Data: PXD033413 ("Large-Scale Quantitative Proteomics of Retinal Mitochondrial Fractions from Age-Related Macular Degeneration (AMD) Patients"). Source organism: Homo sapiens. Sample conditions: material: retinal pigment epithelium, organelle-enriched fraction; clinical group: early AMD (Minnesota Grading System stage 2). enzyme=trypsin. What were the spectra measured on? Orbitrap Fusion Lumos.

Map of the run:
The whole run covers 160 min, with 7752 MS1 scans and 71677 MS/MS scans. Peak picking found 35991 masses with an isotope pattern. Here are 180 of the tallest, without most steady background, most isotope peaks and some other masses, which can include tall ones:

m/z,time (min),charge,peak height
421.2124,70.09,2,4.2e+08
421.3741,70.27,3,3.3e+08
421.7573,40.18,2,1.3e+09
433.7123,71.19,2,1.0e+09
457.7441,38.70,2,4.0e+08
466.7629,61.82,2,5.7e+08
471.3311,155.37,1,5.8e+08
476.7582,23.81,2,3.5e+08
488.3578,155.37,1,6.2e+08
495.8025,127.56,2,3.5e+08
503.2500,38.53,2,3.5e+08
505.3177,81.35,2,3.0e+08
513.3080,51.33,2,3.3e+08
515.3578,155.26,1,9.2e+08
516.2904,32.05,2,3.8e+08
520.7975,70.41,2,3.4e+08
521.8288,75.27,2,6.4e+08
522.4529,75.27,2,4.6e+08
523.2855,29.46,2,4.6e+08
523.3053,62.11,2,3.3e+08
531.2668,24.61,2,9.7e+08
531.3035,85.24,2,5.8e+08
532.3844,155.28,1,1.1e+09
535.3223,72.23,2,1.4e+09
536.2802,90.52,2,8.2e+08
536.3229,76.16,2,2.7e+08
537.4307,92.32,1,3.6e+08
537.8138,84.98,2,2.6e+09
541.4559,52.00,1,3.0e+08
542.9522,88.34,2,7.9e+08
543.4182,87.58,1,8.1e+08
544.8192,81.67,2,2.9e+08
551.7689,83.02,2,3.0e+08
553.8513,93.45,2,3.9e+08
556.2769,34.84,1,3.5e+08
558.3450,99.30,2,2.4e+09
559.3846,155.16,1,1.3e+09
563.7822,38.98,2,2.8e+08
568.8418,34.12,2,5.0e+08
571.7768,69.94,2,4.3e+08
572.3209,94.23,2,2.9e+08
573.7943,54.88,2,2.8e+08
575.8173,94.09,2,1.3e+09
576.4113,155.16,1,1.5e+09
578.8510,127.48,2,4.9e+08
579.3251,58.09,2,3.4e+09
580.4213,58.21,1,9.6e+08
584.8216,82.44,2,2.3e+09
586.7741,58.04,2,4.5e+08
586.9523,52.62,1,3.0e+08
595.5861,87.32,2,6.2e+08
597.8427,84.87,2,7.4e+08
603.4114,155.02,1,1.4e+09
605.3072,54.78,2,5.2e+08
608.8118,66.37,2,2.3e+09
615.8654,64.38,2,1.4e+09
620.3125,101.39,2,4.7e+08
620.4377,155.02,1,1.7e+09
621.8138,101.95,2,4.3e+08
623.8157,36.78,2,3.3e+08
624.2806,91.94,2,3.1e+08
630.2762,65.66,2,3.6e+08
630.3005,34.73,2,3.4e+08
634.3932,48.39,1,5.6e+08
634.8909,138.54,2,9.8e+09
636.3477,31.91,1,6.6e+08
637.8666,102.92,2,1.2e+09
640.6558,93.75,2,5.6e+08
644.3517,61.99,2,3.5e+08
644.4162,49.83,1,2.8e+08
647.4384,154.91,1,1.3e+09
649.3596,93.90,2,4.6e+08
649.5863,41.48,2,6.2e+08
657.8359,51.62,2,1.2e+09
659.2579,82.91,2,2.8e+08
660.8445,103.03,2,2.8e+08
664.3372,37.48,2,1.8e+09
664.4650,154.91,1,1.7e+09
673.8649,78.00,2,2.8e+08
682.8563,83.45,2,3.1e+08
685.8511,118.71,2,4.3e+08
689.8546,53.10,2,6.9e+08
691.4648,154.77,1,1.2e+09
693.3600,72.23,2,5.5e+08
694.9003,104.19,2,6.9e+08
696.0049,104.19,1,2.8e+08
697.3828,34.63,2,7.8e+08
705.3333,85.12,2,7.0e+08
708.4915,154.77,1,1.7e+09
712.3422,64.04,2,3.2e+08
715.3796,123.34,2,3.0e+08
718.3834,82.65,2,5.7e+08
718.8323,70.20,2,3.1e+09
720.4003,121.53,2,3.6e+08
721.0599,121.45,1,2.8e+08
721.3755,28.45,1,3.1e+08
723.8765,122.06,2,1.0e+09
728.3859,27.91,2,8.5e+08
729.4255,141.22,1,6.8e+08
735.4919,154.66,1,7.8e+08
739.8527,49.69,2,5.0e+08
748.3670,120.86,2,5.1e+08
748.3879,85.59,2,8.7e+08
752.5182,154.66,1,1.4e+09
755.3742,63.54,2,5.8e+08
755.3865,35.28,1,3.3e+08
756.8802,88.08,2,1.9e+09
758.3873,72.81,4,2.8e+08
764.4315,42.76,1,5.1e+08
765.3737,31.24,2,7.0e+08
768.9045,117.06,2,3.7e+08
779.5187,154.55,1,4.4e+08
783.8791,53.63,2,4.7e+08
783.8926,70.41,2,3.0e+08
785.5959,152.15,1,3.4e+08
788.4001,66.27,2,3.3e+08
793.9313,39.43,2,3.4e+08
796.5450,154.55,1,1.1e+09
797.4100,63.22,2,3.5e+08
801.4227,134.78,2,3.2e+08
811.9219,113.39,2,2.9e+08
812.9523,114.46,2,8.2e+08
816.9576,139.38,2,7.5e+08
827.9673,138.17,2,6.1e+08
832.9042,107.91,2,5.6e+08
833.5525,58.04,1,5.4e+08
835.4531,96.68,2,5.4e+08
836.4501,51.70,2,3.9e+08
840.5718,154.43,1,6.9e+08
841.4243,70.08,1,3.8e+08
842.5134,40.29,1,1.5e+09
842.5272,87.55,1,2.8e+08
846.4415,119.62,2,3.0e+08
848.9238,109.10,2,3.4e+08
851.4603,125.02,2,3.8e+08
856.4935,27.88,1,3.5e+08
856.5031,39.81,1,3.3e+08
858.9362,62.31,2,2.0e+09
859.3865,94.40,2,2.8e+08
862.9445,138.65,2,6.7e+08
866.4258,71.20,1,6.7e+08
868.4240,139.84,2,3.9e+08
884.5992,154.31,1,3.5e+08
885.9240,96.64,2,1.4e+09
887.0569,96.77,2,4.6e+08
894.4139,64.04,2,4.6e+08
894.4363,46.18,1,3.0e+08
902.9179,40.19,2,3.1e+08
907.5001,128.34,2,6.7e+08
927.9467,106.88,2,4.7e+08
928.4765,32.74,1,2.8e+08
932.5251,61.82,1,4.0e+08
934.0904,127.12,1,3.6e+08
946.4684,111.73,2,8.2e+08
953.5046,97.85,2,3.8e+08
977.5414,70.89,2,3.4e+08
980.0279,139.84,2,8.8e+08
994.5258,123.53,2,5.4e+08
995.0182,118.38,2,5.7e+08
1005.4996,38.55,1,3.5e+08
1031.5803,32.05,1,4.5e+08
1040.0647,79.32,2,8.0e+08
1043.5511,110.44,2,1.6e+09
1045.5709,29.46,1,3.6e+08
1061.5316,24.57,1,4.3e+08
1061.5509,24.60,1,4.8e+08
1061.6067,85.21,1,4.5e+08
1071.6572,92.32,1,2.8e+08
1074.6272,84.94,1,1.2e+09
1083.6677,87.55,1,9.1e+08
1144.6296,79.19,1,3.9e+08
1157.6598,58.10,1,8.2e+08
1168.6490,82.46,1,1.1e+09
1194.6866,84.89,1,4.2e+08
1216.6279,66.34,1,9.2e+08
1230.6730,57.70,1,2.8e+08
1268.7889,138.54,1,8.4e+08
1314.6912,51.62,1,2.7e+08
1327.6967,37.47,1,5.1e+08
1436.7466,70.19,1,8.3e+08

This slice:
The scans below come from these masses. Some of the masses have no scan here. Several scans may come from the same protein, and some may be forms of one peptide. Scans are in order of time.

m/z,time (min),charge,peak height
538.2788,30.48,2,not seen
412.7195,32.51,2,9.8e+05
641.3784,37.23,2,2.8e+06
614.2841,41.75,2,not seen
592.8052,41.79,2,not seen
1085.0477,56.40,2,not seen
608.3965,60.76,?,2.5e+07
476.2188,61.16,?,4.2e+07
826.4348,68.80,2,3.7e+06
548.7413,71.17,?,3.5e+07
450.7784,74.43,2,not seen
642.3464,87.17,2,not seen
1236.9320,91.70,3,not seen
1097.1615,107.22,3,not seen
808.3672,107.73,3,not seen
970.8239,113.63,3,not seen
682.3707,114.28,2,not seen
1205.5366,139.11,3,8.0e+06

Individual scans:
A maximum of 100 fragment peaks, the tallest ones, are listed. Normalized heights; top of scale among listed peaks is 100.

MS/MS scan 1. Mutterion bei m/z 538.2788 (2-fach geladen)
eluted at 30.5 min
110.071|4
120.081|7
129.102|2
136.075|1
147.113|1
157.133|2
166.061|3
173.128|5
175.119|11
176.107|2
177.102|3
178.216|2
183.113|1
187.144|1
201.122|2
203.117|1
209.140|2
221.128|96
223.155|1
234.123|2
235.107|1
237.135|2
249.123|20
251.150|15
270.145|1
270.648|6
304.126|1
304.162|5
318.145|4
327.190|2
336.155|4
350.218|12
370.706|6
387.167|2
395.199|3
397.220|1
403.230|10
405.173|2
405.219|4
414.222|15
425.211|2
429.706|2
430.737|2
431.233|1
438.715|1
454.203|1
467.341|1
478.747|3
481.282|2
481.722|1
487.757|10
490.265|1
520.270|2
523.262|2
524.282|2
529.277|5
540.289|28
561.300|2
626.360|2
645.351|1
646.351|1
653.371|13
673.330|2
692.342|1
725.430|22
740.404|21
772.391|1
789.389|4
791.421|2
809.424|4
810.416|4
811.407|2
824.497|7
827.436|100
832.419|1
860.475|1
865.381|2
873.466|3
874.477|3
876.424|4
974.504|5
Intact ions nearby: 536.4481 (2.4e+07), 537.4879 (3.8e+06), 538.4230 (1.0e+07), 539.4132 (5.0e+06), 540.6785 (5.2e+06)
Top hit: TFSSLHVER (almost certain)
From: Dolichyl-phosphate beta-glucosyltransferase (ALG5, Q9Y673)
Peak labels: Imm-H (110.071), Imm-F (120.081), internal SL-CO (173.128), y1 (175.119), internal SL-H2O (183.113), internal SL (201.122), internal HV-CO (209.140), a2 (221.128), internal LH-CO (223.155), internal FS (235.107), internal HV (237.135), b2 (249.123), internal LH (251.150), y4^2 (270.648), y2 (304.162), b3-H2O (318.145), y5^2 (327.190), b3 (336.155), internal LHV (350.218), y6^2 (370.706), y3 (403.230), b4-H2O (405.173), y7-H2O^2 (405.219), y7^2 (414.222), internal SSLH (425.211), y8-H2O^2 (478.747), y8^2 (487.757), y4-NH3 (523.262), p-H2O^2 (529.277), y4 (540.289), y5 (653.371), b6 (673.330), y6 (740.404), y7-H2O (809.424), y7-NH3 (810.416), y7 (827.436), y8 (974.504)

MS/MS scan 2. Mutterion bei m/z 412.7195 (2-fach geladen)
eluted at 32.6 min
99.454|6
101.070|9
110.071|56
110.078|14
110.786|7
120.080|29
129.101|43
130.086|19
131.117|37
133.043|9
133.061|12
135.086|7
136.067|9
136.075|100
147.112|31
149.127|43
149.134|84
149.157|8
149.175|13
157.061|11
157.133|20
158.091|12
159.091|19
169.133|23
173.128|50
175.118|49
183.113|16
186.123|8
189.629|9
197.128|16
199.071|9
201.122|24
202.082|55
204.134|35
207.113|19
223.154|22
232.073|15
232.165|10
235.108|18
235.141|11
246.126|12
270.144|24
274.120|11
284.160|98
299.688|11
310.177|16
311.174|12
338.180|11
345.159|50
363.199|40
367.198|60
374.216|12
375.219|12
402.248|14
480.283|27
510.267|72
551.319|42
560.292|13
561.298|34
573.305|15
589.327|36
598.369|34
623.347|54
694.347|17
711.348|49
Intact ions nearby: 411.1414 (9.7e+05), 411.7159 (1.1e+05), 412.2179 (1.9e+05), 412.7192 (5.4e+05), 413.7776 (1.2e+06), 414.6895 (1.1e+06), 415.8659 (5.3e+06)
Top hit: LC[+57.0215]ALYGK (almost certain)
From: Oxysterol-binding protein-related protein 1 (OSBPL1A, Q9BXW6)
Peak labels: y1-H2O (129.101), y1-NH3 (130.086), Imm-C(cam) (133.043), Imm-Y (136.075), y1 (147.112), y2-H2O (186.123), y2 (204.134), a2 (246.126), b2 (274.120), b3 (345.159), y3 (367.198), y4 (480.283), y5 (551.319), y6 (711.348)

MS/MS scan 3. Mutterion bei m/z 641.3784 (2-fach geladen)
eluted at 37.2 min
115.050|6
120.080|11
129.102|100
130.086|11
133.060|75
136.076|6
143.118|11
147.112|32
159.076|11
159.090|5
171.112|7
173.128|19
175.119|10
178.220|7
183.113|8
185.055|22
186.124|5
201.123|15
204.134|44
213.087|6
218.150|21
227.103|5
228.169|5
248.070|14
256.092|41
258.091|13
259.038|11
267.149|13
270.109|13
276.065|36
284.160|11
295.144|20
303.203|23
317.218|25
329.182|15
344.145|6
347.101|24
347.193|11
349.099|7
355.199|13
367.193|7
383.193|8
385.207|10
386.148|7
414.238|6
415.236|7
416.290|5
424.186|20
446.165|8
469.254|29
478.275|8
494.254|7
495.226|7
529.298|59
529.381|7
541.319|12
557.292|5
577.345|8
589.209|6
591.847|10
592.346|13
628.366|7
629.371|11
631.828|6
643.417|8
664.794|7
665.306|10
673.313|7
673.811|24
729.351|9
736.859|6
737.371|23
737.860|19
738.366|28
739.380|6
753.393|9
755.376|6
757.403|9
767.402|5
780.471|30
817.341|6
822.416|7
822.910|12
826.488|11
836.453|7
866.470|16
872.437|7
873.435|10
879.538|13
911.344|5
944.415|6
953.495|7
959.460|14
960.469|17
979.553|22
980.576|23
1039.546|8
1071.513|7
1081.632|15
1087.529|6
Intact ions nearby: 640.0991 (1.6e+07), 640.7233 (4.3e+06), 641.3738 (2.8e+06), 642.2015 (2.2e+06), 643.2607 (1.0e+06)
Top hit: VTTTVHNIIVGK (almost certain)
From: Oxysterol-binding protein 1 (OSBP, P22059)
Peak labels: y1-H2O (129.102), y1-NH3 (130.086), y1 (147.112), a2 (173.128), b2-H2O (183.113), y2-H2O (186.124), b2 (201.123), y2 (204.134), b3-H2O (284.160), y3 (303.203), b4-H2O (385.207), y4 (416.290), internal HNII (478.275), y10^2 (541.319), y11^2 (591.847), y11^2 M+1 (592.346), y6 (643.417), b7 (753.393), y7 (780.471), b8 (866.470), y8 (879.538), b9 (979.553), y9 (980.576), y10 (1081.632)
Probably co-isolated: DC[+57.0215]AVKPC[+57.0215]QSDEVPDGIK (3+), giving b2 (276.065), y3 (317.218), b3 (347.101), y5 (529.298), y6 (628.366), y7 (757.403), y8 (872.437), y9 (959.460), y10 (1087.529)

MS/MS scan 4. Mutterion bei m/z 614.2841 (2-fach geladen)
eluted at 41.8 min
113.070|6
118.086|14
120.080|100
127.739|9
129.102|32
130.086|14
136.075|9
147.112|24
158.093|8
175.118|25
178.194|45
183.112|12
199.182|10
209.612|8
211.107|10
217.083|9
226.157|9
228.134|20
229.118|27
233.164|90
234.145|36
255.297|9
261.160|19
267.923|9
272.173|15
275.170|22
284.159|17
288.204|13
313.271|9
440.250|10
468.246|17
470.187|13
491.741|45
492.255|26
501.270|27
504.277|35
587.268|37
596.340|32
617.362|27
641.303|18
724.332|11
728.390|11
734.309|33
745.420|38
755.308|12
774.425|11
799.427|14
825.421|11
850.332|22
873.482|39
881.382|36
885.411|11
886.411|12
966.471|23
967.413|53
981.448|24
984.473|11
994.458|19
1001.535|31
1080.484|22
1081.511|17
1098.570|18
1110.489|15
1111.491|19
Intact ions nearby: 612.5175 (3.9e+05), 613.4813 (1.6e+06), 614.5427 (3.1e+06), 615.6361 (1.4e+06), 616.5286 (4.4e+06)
Top hit: FLNEHPGGEEV (almost certain)
From: Cytochrome b5 type B (CYB5B, O43169)
Peak labels: y1 (118.086), Imm-F (120.080), y2-H2O (229.118), a2 (233.164), b2 (261.160), internal PGGEE (470.187), y6 (587.268), b5 (641.303), y7 (724.332), y9 (967.413), b9 (981.448), y10 (1080.484), b10 (1110.489), b10 M+1 (1111.491)

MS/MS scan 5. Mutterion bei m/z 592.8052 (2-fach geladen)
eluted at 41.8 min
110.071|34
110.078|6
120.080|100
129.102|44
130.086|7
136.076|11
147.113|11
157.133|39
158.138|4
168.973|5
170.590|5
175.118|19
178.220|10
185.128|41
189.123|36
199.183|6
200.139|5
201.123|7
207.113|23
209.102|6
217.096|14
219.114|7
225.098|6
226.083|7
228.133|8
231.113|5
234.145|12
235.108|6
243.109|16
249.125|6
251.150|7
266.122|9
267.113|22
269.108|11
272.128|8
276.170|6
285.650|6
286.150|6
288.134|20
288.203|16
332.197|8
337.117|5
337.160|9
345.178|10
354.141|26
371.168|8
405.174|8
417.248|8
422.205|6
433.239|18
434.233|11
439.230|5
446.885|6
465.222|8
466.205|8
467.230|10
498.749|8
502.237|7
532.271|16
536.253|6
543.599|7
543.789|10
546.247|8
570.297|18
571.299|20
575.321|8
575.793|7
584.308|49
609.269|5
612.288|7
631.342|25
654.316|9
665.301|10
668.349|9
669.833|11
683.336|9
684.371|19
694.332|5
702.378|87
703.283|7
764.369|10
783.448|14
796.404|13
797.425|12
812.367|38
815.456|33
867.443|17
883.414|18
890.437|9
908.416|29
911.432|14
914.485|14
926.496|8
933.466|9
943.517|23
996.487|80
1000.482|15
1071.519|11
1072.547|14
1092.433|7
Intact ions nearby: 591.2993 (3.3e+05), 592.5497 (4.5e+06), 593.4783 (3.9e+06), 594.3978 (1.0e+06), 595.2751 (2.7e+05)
Top hit: LAFAQHQAEVA (almost certain)
From: Chloride channel CLIC-like protein 1 (CLCC1, Q96S66)
Peak labels: Imm-H (110.071), Imm-F (120.080), a2 (157.133), a2 M+1 (158.138), b2 (185.128), y2 (189.123), b3 (332.197), internal AQH (337.160), internal AQHQ (465.222), internal HQAE (466.205), b9^2 (498.749), y6 (654.316), b6 (668.349), y7-H2O (764.369), b7 (796.404), b8 (867.443), b9 (996.487), y9 (1000.482), y10 (1071.519)

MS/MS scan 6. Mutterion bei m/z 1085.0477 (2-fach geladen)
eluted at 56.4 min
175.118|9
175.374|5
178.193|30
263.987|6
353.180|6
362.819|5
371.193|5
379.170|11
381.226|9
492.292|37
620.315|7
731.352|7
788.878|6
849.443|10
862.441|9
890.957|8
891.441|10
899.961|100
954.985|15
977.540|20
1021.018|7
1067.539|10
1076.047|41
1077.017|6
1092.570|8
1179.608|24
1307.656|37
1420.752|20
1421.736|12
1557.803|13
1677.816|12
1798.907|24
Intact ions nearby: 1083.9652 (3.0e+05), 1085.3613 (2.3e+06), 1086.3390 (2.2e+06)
Top hit: ELQPGSHIQSDKEIDAFVR (almost certain)
From: Choline dehydrogenase, mitochondrial (CHDH, Q8NE62)
Peak labels: y1 (175.118), b3-H2O (353.180), b3 (371.193), internal PGSH (379.170), y4 (492.292), internal PGSHIQ (620.315), b7-H2O (731.352), y7 (849.443), b8 (862.441), y16-H2O^2 (890.957), y16-NH3^2 (891.441), y16^2 (899.961), y17-H2O^2 (954.985), y8 (977.540), p-H2O^2 (1076.047), y9 (1092.570), y10 (1179.608), y11 (1307.656), y12 (1420.752), y13 (1557.803), b15 (1677.816), y16 (1798.907)

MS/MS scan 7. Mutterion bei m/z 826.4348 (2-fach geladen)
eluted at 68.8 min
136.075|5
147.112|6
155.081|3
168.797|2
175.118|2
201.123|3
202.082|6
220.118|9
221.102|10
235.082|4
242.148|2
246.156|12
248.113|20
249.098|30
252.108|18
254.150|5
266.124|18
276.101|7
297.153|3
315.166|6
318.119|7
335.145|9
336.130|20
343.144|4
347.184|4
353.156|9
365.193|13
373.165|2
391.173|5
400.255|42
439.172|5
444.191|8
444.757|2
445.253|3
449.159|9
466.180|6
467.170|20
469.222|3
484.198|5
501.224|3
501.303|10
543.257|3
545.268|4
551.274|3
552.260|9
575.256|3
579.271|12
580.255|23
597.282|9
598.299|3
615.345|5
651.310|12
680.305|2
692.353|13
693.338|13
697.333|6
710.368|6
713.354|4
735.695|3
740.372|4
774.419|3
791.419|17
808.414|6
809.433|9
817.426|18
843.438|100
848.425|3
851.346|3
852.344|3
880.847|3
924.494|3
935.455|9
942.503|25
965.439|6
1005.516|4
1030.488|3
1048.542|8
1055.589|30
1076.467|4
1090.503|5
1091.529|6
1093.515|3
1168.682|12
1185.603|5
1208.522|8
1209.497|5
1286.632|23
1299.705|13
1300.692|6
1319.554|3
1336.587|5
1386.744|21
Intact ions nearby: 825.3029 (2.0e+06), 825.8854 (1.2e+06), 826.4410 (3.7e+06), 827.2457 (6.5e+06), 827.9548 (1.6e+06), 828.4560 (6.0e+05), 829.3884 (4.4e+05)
Top hit: QHSMILVPMNTPGVK (almost certain)
From: Acyl-CoA dehydrogenase family member 11 (ACAD11, Q709F0)
Peak labels: y1 (147.112), internal PG (155.081), b2-H2O (248.113), b2-NH3 (249.098), internal PGV (254.150), b2 (266.124), b3-H2O (335.145), b3-NH3 (336.130), internal PMN (343.144), b3 (353.156), y4 (400.255), internal PMNT (444.191), b4-H2O (466.180), b4-NH3 (467.170), internal HSMI (469.222), b4 (484.198), y5 (501.303), b5-H2O (579.271), b5-NH3 (580.255), b5 (597.282), y6 (615.345), b6-H2O (692.353), b6-NH3 (693.338), b6 (710.368), b7-H2O (791.419), b7 (809.433), p-H2O^2 (817.426), y8 (843.438), y9-H2O (924.494), y9 (942.503), y10 (1055.589), y11 (1168.682), y12 (1299.705), y13 (1386.744)

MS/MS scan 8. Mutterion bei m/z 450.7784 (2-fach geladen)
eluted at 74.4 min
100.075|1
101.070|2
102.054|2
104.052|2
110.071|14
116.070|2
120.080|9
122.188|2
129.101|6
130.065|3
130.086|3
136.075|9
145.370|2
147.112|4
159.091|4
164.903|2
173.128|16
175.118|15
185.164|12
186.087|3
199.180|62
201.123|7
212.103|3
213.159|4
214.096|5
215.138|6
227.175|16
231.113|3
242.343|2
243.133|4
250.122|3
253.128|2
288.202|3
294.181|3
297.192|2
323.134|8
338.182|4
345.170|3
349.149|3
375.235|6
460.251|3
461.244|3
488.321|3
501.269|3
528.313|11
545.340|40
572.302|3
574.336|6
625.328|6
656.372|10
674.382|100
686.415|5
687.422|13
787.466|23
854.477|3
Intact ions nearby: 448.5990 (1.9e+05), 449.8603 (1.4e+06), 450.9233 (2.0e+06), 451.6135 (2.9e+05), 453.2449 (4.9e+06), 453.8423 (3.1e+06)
Top hit: LLEGLSLR (almost certain)
From: PDZ domain-containing protein 8 (PDZD8, Q8NEN9)
Peak labels: Imm-E (102.054), internal LS-CO (173.128), y1 (175.118), a2 (199.180), internal LS (201.123), internal LE-CO (215.138), b2 (227.175), internal LE (243.133), y2 (288.202), y3 (375.235), y4 (488.321), y5-NH3 (528.313), y5 (545.340), y6-H2O (656.372), y6 (674.382), y7 (787.466)

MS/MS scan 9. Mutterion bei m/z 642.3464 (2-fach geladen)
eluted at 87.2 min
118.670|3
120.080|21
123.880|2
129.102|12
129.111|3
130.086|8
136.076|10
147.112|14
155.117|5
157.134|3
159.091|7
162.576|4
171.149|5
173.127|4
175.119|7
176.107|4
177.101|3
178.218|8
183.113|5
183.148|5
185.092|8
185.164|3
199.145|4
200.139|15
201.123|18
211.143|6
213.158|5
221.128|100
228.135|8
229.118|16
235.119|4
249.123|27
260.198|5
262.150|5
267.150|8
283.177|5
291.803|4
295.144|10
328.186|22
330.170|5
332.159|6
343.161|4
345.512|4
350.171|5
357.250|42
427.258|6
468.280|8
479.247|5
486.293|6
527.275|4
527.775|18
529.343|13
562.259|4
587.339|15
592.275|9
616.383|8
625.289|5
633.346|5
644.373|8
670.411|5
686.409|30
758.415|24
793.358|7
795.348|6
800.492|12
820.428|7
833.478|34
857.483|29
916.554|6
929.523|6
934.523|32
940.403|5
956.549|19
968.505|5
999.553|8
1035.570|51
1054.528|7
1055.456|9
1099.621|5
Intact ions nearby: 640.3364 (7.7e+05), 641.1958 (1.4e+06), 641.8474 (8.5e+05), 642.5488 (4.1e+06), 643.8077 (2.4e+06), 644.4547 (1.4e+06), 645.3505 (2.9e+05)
Top hit: TFTTFVTEPLK (almost certain)
From: Chloride channel CLIC-like protein 1 (CLCC1, Q96S66)
Peak labels: Imm-F (120.080), y1-H2O (129.102), y1-NH3 (130.086), y1 (147.112), internal VT-CO (173.127), internal VT-H2O (183.113), internal PL-CO (183.148), internal VT (201.123), internal PL (211.143), a2 (221.128), b2 (249.123), y2 (260.198), b3-H2O (332.159), b3 (350.171), y3 (357.250), y4-H2O (468.280), y4 (486.293), y5 (587.339), p-H2O^2 (633.346), y6 (686.409), y7 (833.478), y8 (934.523), y9 (1035.570)

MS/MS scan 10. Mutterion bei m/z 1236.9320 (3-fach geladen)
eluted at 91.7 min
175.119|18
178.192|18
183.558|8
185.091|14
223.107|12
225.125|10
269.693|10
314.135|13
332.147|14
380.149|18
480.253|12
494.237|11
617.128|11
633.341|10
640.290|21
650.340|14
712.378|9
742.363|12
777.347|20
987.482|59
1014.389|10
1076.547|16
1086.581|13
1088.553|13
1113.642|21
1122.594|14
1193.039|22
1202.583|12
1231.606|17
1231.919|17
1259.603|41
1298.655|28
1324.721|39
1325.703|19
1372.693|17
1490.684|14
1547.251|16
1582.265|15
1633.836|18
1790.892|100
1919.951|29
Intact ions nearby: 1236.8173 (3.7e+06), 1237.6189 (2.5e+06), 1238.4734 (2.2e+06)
Top hit: TTELTALLNRPNPPDVNC[+57.0215]SDQLGNTPLHC[+57.0215]AAYR (highly likely)
From: Oxysterol-binding protein-related protein 1 (OSBPL1A, Q9BXW6)
Peak labels: y1 (175.119), b2-H2O (185.091), b3-H2O (314.135), b3 (332.147), y4 (480.253), y8^2 (494.237), y5 (640.290), b7-H2O (712.378), y13-NH3^2 (742.363), y6 (777.347), y8 (987.482), b10 (1113.642), y21^2 (1193.039), y10 (1202.583), y11 (1259.603), b12 (1324.721), y12 (1372.693), y28^2 (1582.265), b15 (1633.836)

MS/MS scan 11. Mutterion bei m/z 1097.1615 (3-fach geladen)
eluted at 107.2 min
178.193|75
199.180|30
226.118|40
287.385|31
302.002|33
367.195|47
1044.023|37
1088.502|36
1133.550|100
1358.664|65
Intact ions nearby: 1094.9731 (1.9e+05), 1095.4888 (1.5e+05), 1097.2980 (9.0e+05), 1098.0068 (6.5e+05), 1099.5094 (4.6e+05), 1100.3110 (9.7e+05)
Top hit: APPTPPPSTDTAPQPDSSLEILPEEEDEGADS (about even)
From: TBC1 domain family member 17 (TBC1D17, Q9HA65), if the peptide is right
Peak labels: internal PQ (226.118), b4 (367.195), b12 (1133.550), b14 (1358.664)

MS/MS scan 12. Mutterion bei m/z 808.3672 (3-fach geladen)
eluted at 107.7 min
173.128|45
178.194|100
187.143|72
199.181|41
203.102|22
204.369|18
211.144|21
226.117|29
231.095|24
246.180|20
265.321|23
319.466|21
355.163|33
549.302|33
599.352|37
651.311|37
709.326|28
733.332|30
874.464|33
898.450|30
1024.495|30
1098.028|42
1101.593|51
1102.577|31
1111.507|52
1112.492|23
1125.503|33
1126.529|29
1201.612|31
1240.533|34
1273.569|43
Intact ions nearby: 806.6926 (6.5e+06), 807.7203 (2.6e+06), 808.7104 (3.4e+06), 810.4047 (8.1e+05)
Top hit: TEEAEGILDPQESEMLNFNEK (highly likely)
From: B box and SPRY domain-containing protein (BSPRY, Q5W0U4)
Peak labels: a2 (203.102), b2 (231.095), internal PQE (355.163), y5 (651.311), y12^2 (733.332), y8 (1024.495), y9 (1111.507), y10 (1240.533)

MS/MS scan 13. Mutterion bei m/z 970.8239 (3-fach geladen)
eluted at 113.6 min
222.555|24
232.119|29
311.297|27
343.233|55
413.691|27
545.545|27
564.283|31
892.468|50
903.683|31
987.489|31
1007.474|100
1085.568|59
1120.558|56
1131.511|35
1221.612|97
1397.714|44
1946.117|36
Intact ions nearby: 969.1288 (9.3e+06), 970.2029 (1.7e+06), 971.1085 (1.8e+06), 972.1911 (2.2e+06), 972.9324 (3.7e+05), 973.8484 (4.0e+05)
Top hit: QNLAHPPEVVLTDFQTLDGSQYNPVK (highly likely)
From: Bifunctional coenzyme A synthase (COASY, Q13057)
Peak labels: y3 (343.233), b5 (564.283), y9 (1007.474), b10 (1085.568), y10 (1120.558), y11 (1221.612)

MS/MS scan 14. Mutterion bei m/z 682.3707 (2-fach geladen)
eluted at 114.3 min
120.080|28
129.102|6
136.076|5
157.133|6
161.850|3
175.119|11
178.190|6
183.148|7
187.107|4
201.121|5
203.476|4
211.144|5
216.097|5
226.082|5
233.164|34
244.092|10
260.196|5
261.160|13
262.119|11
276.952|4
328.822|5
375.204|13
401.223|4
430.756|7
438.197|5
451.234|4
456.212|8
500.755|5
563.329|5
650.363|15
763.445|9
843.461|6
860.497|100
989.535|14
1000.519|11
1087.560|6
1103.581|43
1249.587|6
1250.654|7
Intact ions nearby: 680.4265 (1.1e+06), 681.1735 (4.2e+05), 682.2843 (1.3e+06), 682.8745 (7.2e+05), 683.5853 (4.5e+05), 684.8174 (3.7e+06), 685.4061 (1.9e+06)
Top hit: IFNEPLSFLQR (almost certain)
From: Oxysterol-binding protein-related protein 1 (OSBPL1A, Q9BXW6)
Peak labels: Imm-F (120.080), y1 (175.119), internal PL-CO (183.148), internal LS (201.121), internal PL (211.144), internal NE-CO (216.097), internal NE-H2O (226.082), a2 (233.164), internal NE (244.092), b2 (261.160), internal FN (262.119), b3 (375.204), y7^2 (430.756), y4 (563.329), y5 (650.363), y6 (763.445), y7-NH3 (843.461), y7 (860.497), y8 (989.535), y9 (1103.581), y10 (1250.654)

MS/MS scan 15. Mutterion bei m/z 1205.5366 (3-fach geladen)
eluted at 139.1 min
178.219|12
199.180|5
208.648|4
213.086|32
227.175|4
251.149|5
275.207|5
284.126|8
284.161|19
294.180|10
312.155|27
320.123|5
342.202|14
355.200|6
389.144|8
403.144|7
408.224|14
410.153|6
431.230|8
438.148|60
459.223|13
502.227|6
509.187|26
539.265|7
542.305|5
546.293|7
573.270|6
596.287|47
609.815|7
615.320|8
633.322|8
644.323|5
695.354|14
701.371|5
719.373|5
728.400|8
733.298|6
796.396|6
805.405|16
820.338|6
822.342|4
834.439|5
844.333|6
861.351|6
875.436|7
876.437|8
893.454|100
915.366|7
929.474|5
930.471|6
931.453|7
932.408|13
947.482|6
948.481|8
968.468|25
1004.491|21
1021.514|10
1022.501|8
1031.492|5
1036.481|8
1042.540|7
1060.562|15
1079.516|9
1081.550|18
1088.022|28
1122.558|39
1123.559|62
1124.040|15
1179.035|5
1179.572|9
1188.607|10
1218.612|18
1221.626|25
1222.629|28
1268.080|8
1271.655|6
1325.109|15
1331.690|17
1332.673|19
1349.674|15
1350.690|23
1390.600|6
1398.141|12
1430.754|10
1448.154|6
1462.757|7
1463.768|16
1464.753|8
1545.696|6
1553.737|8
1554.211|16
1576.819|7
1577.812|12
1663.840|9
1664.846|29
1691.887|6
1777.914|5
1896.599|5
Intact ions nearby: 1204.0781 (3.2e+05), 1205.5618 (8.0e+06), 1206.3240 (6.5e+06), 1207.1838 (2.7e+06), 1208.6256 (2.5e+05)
Top hit: C[+39.9949]FFAPDVFNC[+57.0215]QAPDTGNMEVLHLYGSEEQKK (about even)
From: Acyl-CoA dehydrogenase family member 11 (ACAD11, Q709F0), if the peptide is right
Peak labels: y2 (275.207), internal APD (284.126), internal PDV (312.155), internal EVL (342.202), internal GSEE (403.144), a3 (410.153), b3 (438.148), internal PDVF (459.223), b4 (509.187), internal PDVFN (573.270), y10^2 (609.815), y5-NH3 (644.323), internal PDVFNC[+57.0215] (733.298), y7 (805.405), b7 (820.338), y16^2 (931.453), y8 (968.468), y19-NH3^2 (1079.516), y9 (1081.550), y19^2 (1088.022), y20^2 (1123.559), y21-NH3^2 (1179.035), y10 (1218.612), y11 (1331.690), y24^2 (1398.141), y12 (1430.754), y27^2 (1553.737)

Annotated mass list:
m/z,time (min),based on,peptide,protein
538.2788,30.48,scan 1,TFSSLHVER,ALG5
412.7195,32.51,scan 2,LC[+57.0215]ALYGK,OSBPL1A
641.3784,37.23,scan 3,VTTTVHNIIVGK,OSBP
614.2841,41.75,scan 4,FLNEHPGGEEV,CYB5B
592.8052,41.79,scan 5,LAFAQHQAEVA,CLCC1
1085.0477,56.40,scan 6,ELQPGSHIQSDKEIDAFVR,CHDH
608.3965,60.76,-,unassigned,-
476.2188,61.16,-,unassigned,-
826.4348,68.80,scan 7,QHSMILVPMNTPGVK,ACAD11
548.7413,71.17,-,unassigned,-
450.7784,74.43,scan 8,LLEGLSLR,PDZD8
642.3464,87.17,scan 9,TFTTFVTEPLK,CLCC1
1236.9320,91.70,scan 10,TTELTALLNRPNPPDVNC[+57.0215]SDQLGNTPLHC[+57.0215]AAYR,OSBPL1A
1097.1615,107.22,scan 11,APPTPPPSTDTAPQPDSSLEILPEEEDEGADS (uncertain),"TBC1D17, if the peptide is right"
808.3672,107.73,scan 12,TEEAEGILDPQESEMLNFNEK,BSPRY
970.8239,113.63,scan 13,QNLAHPPEVVLTDFQTLDGSQYNPVK,COASY
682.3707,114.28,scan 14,IFNEPLSFLQR,OSBPL1A
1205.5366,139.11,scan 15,C[+39.9949]FFAPDVFNC[+57.0215]QAPDTGNMEVLHLYGSEEQKK (only a guess),"ACAD11, if the peptide is right"

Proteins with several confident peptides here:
- Scans 2, 10 and 14: 3 peptides of Oxysterol-binding protein-related protein 1 (OSBPL1A, Q9BXW6). These scans cover residues 154-186, 569-579 and 768-774 of its 950 residues.
- Scans 5 and 9: 2 peptides of Chloride channel CLIC-like protein 1 (CLCC1, Q96S66). These scans cover residues 235-245 and 303-313 of its 551 residues.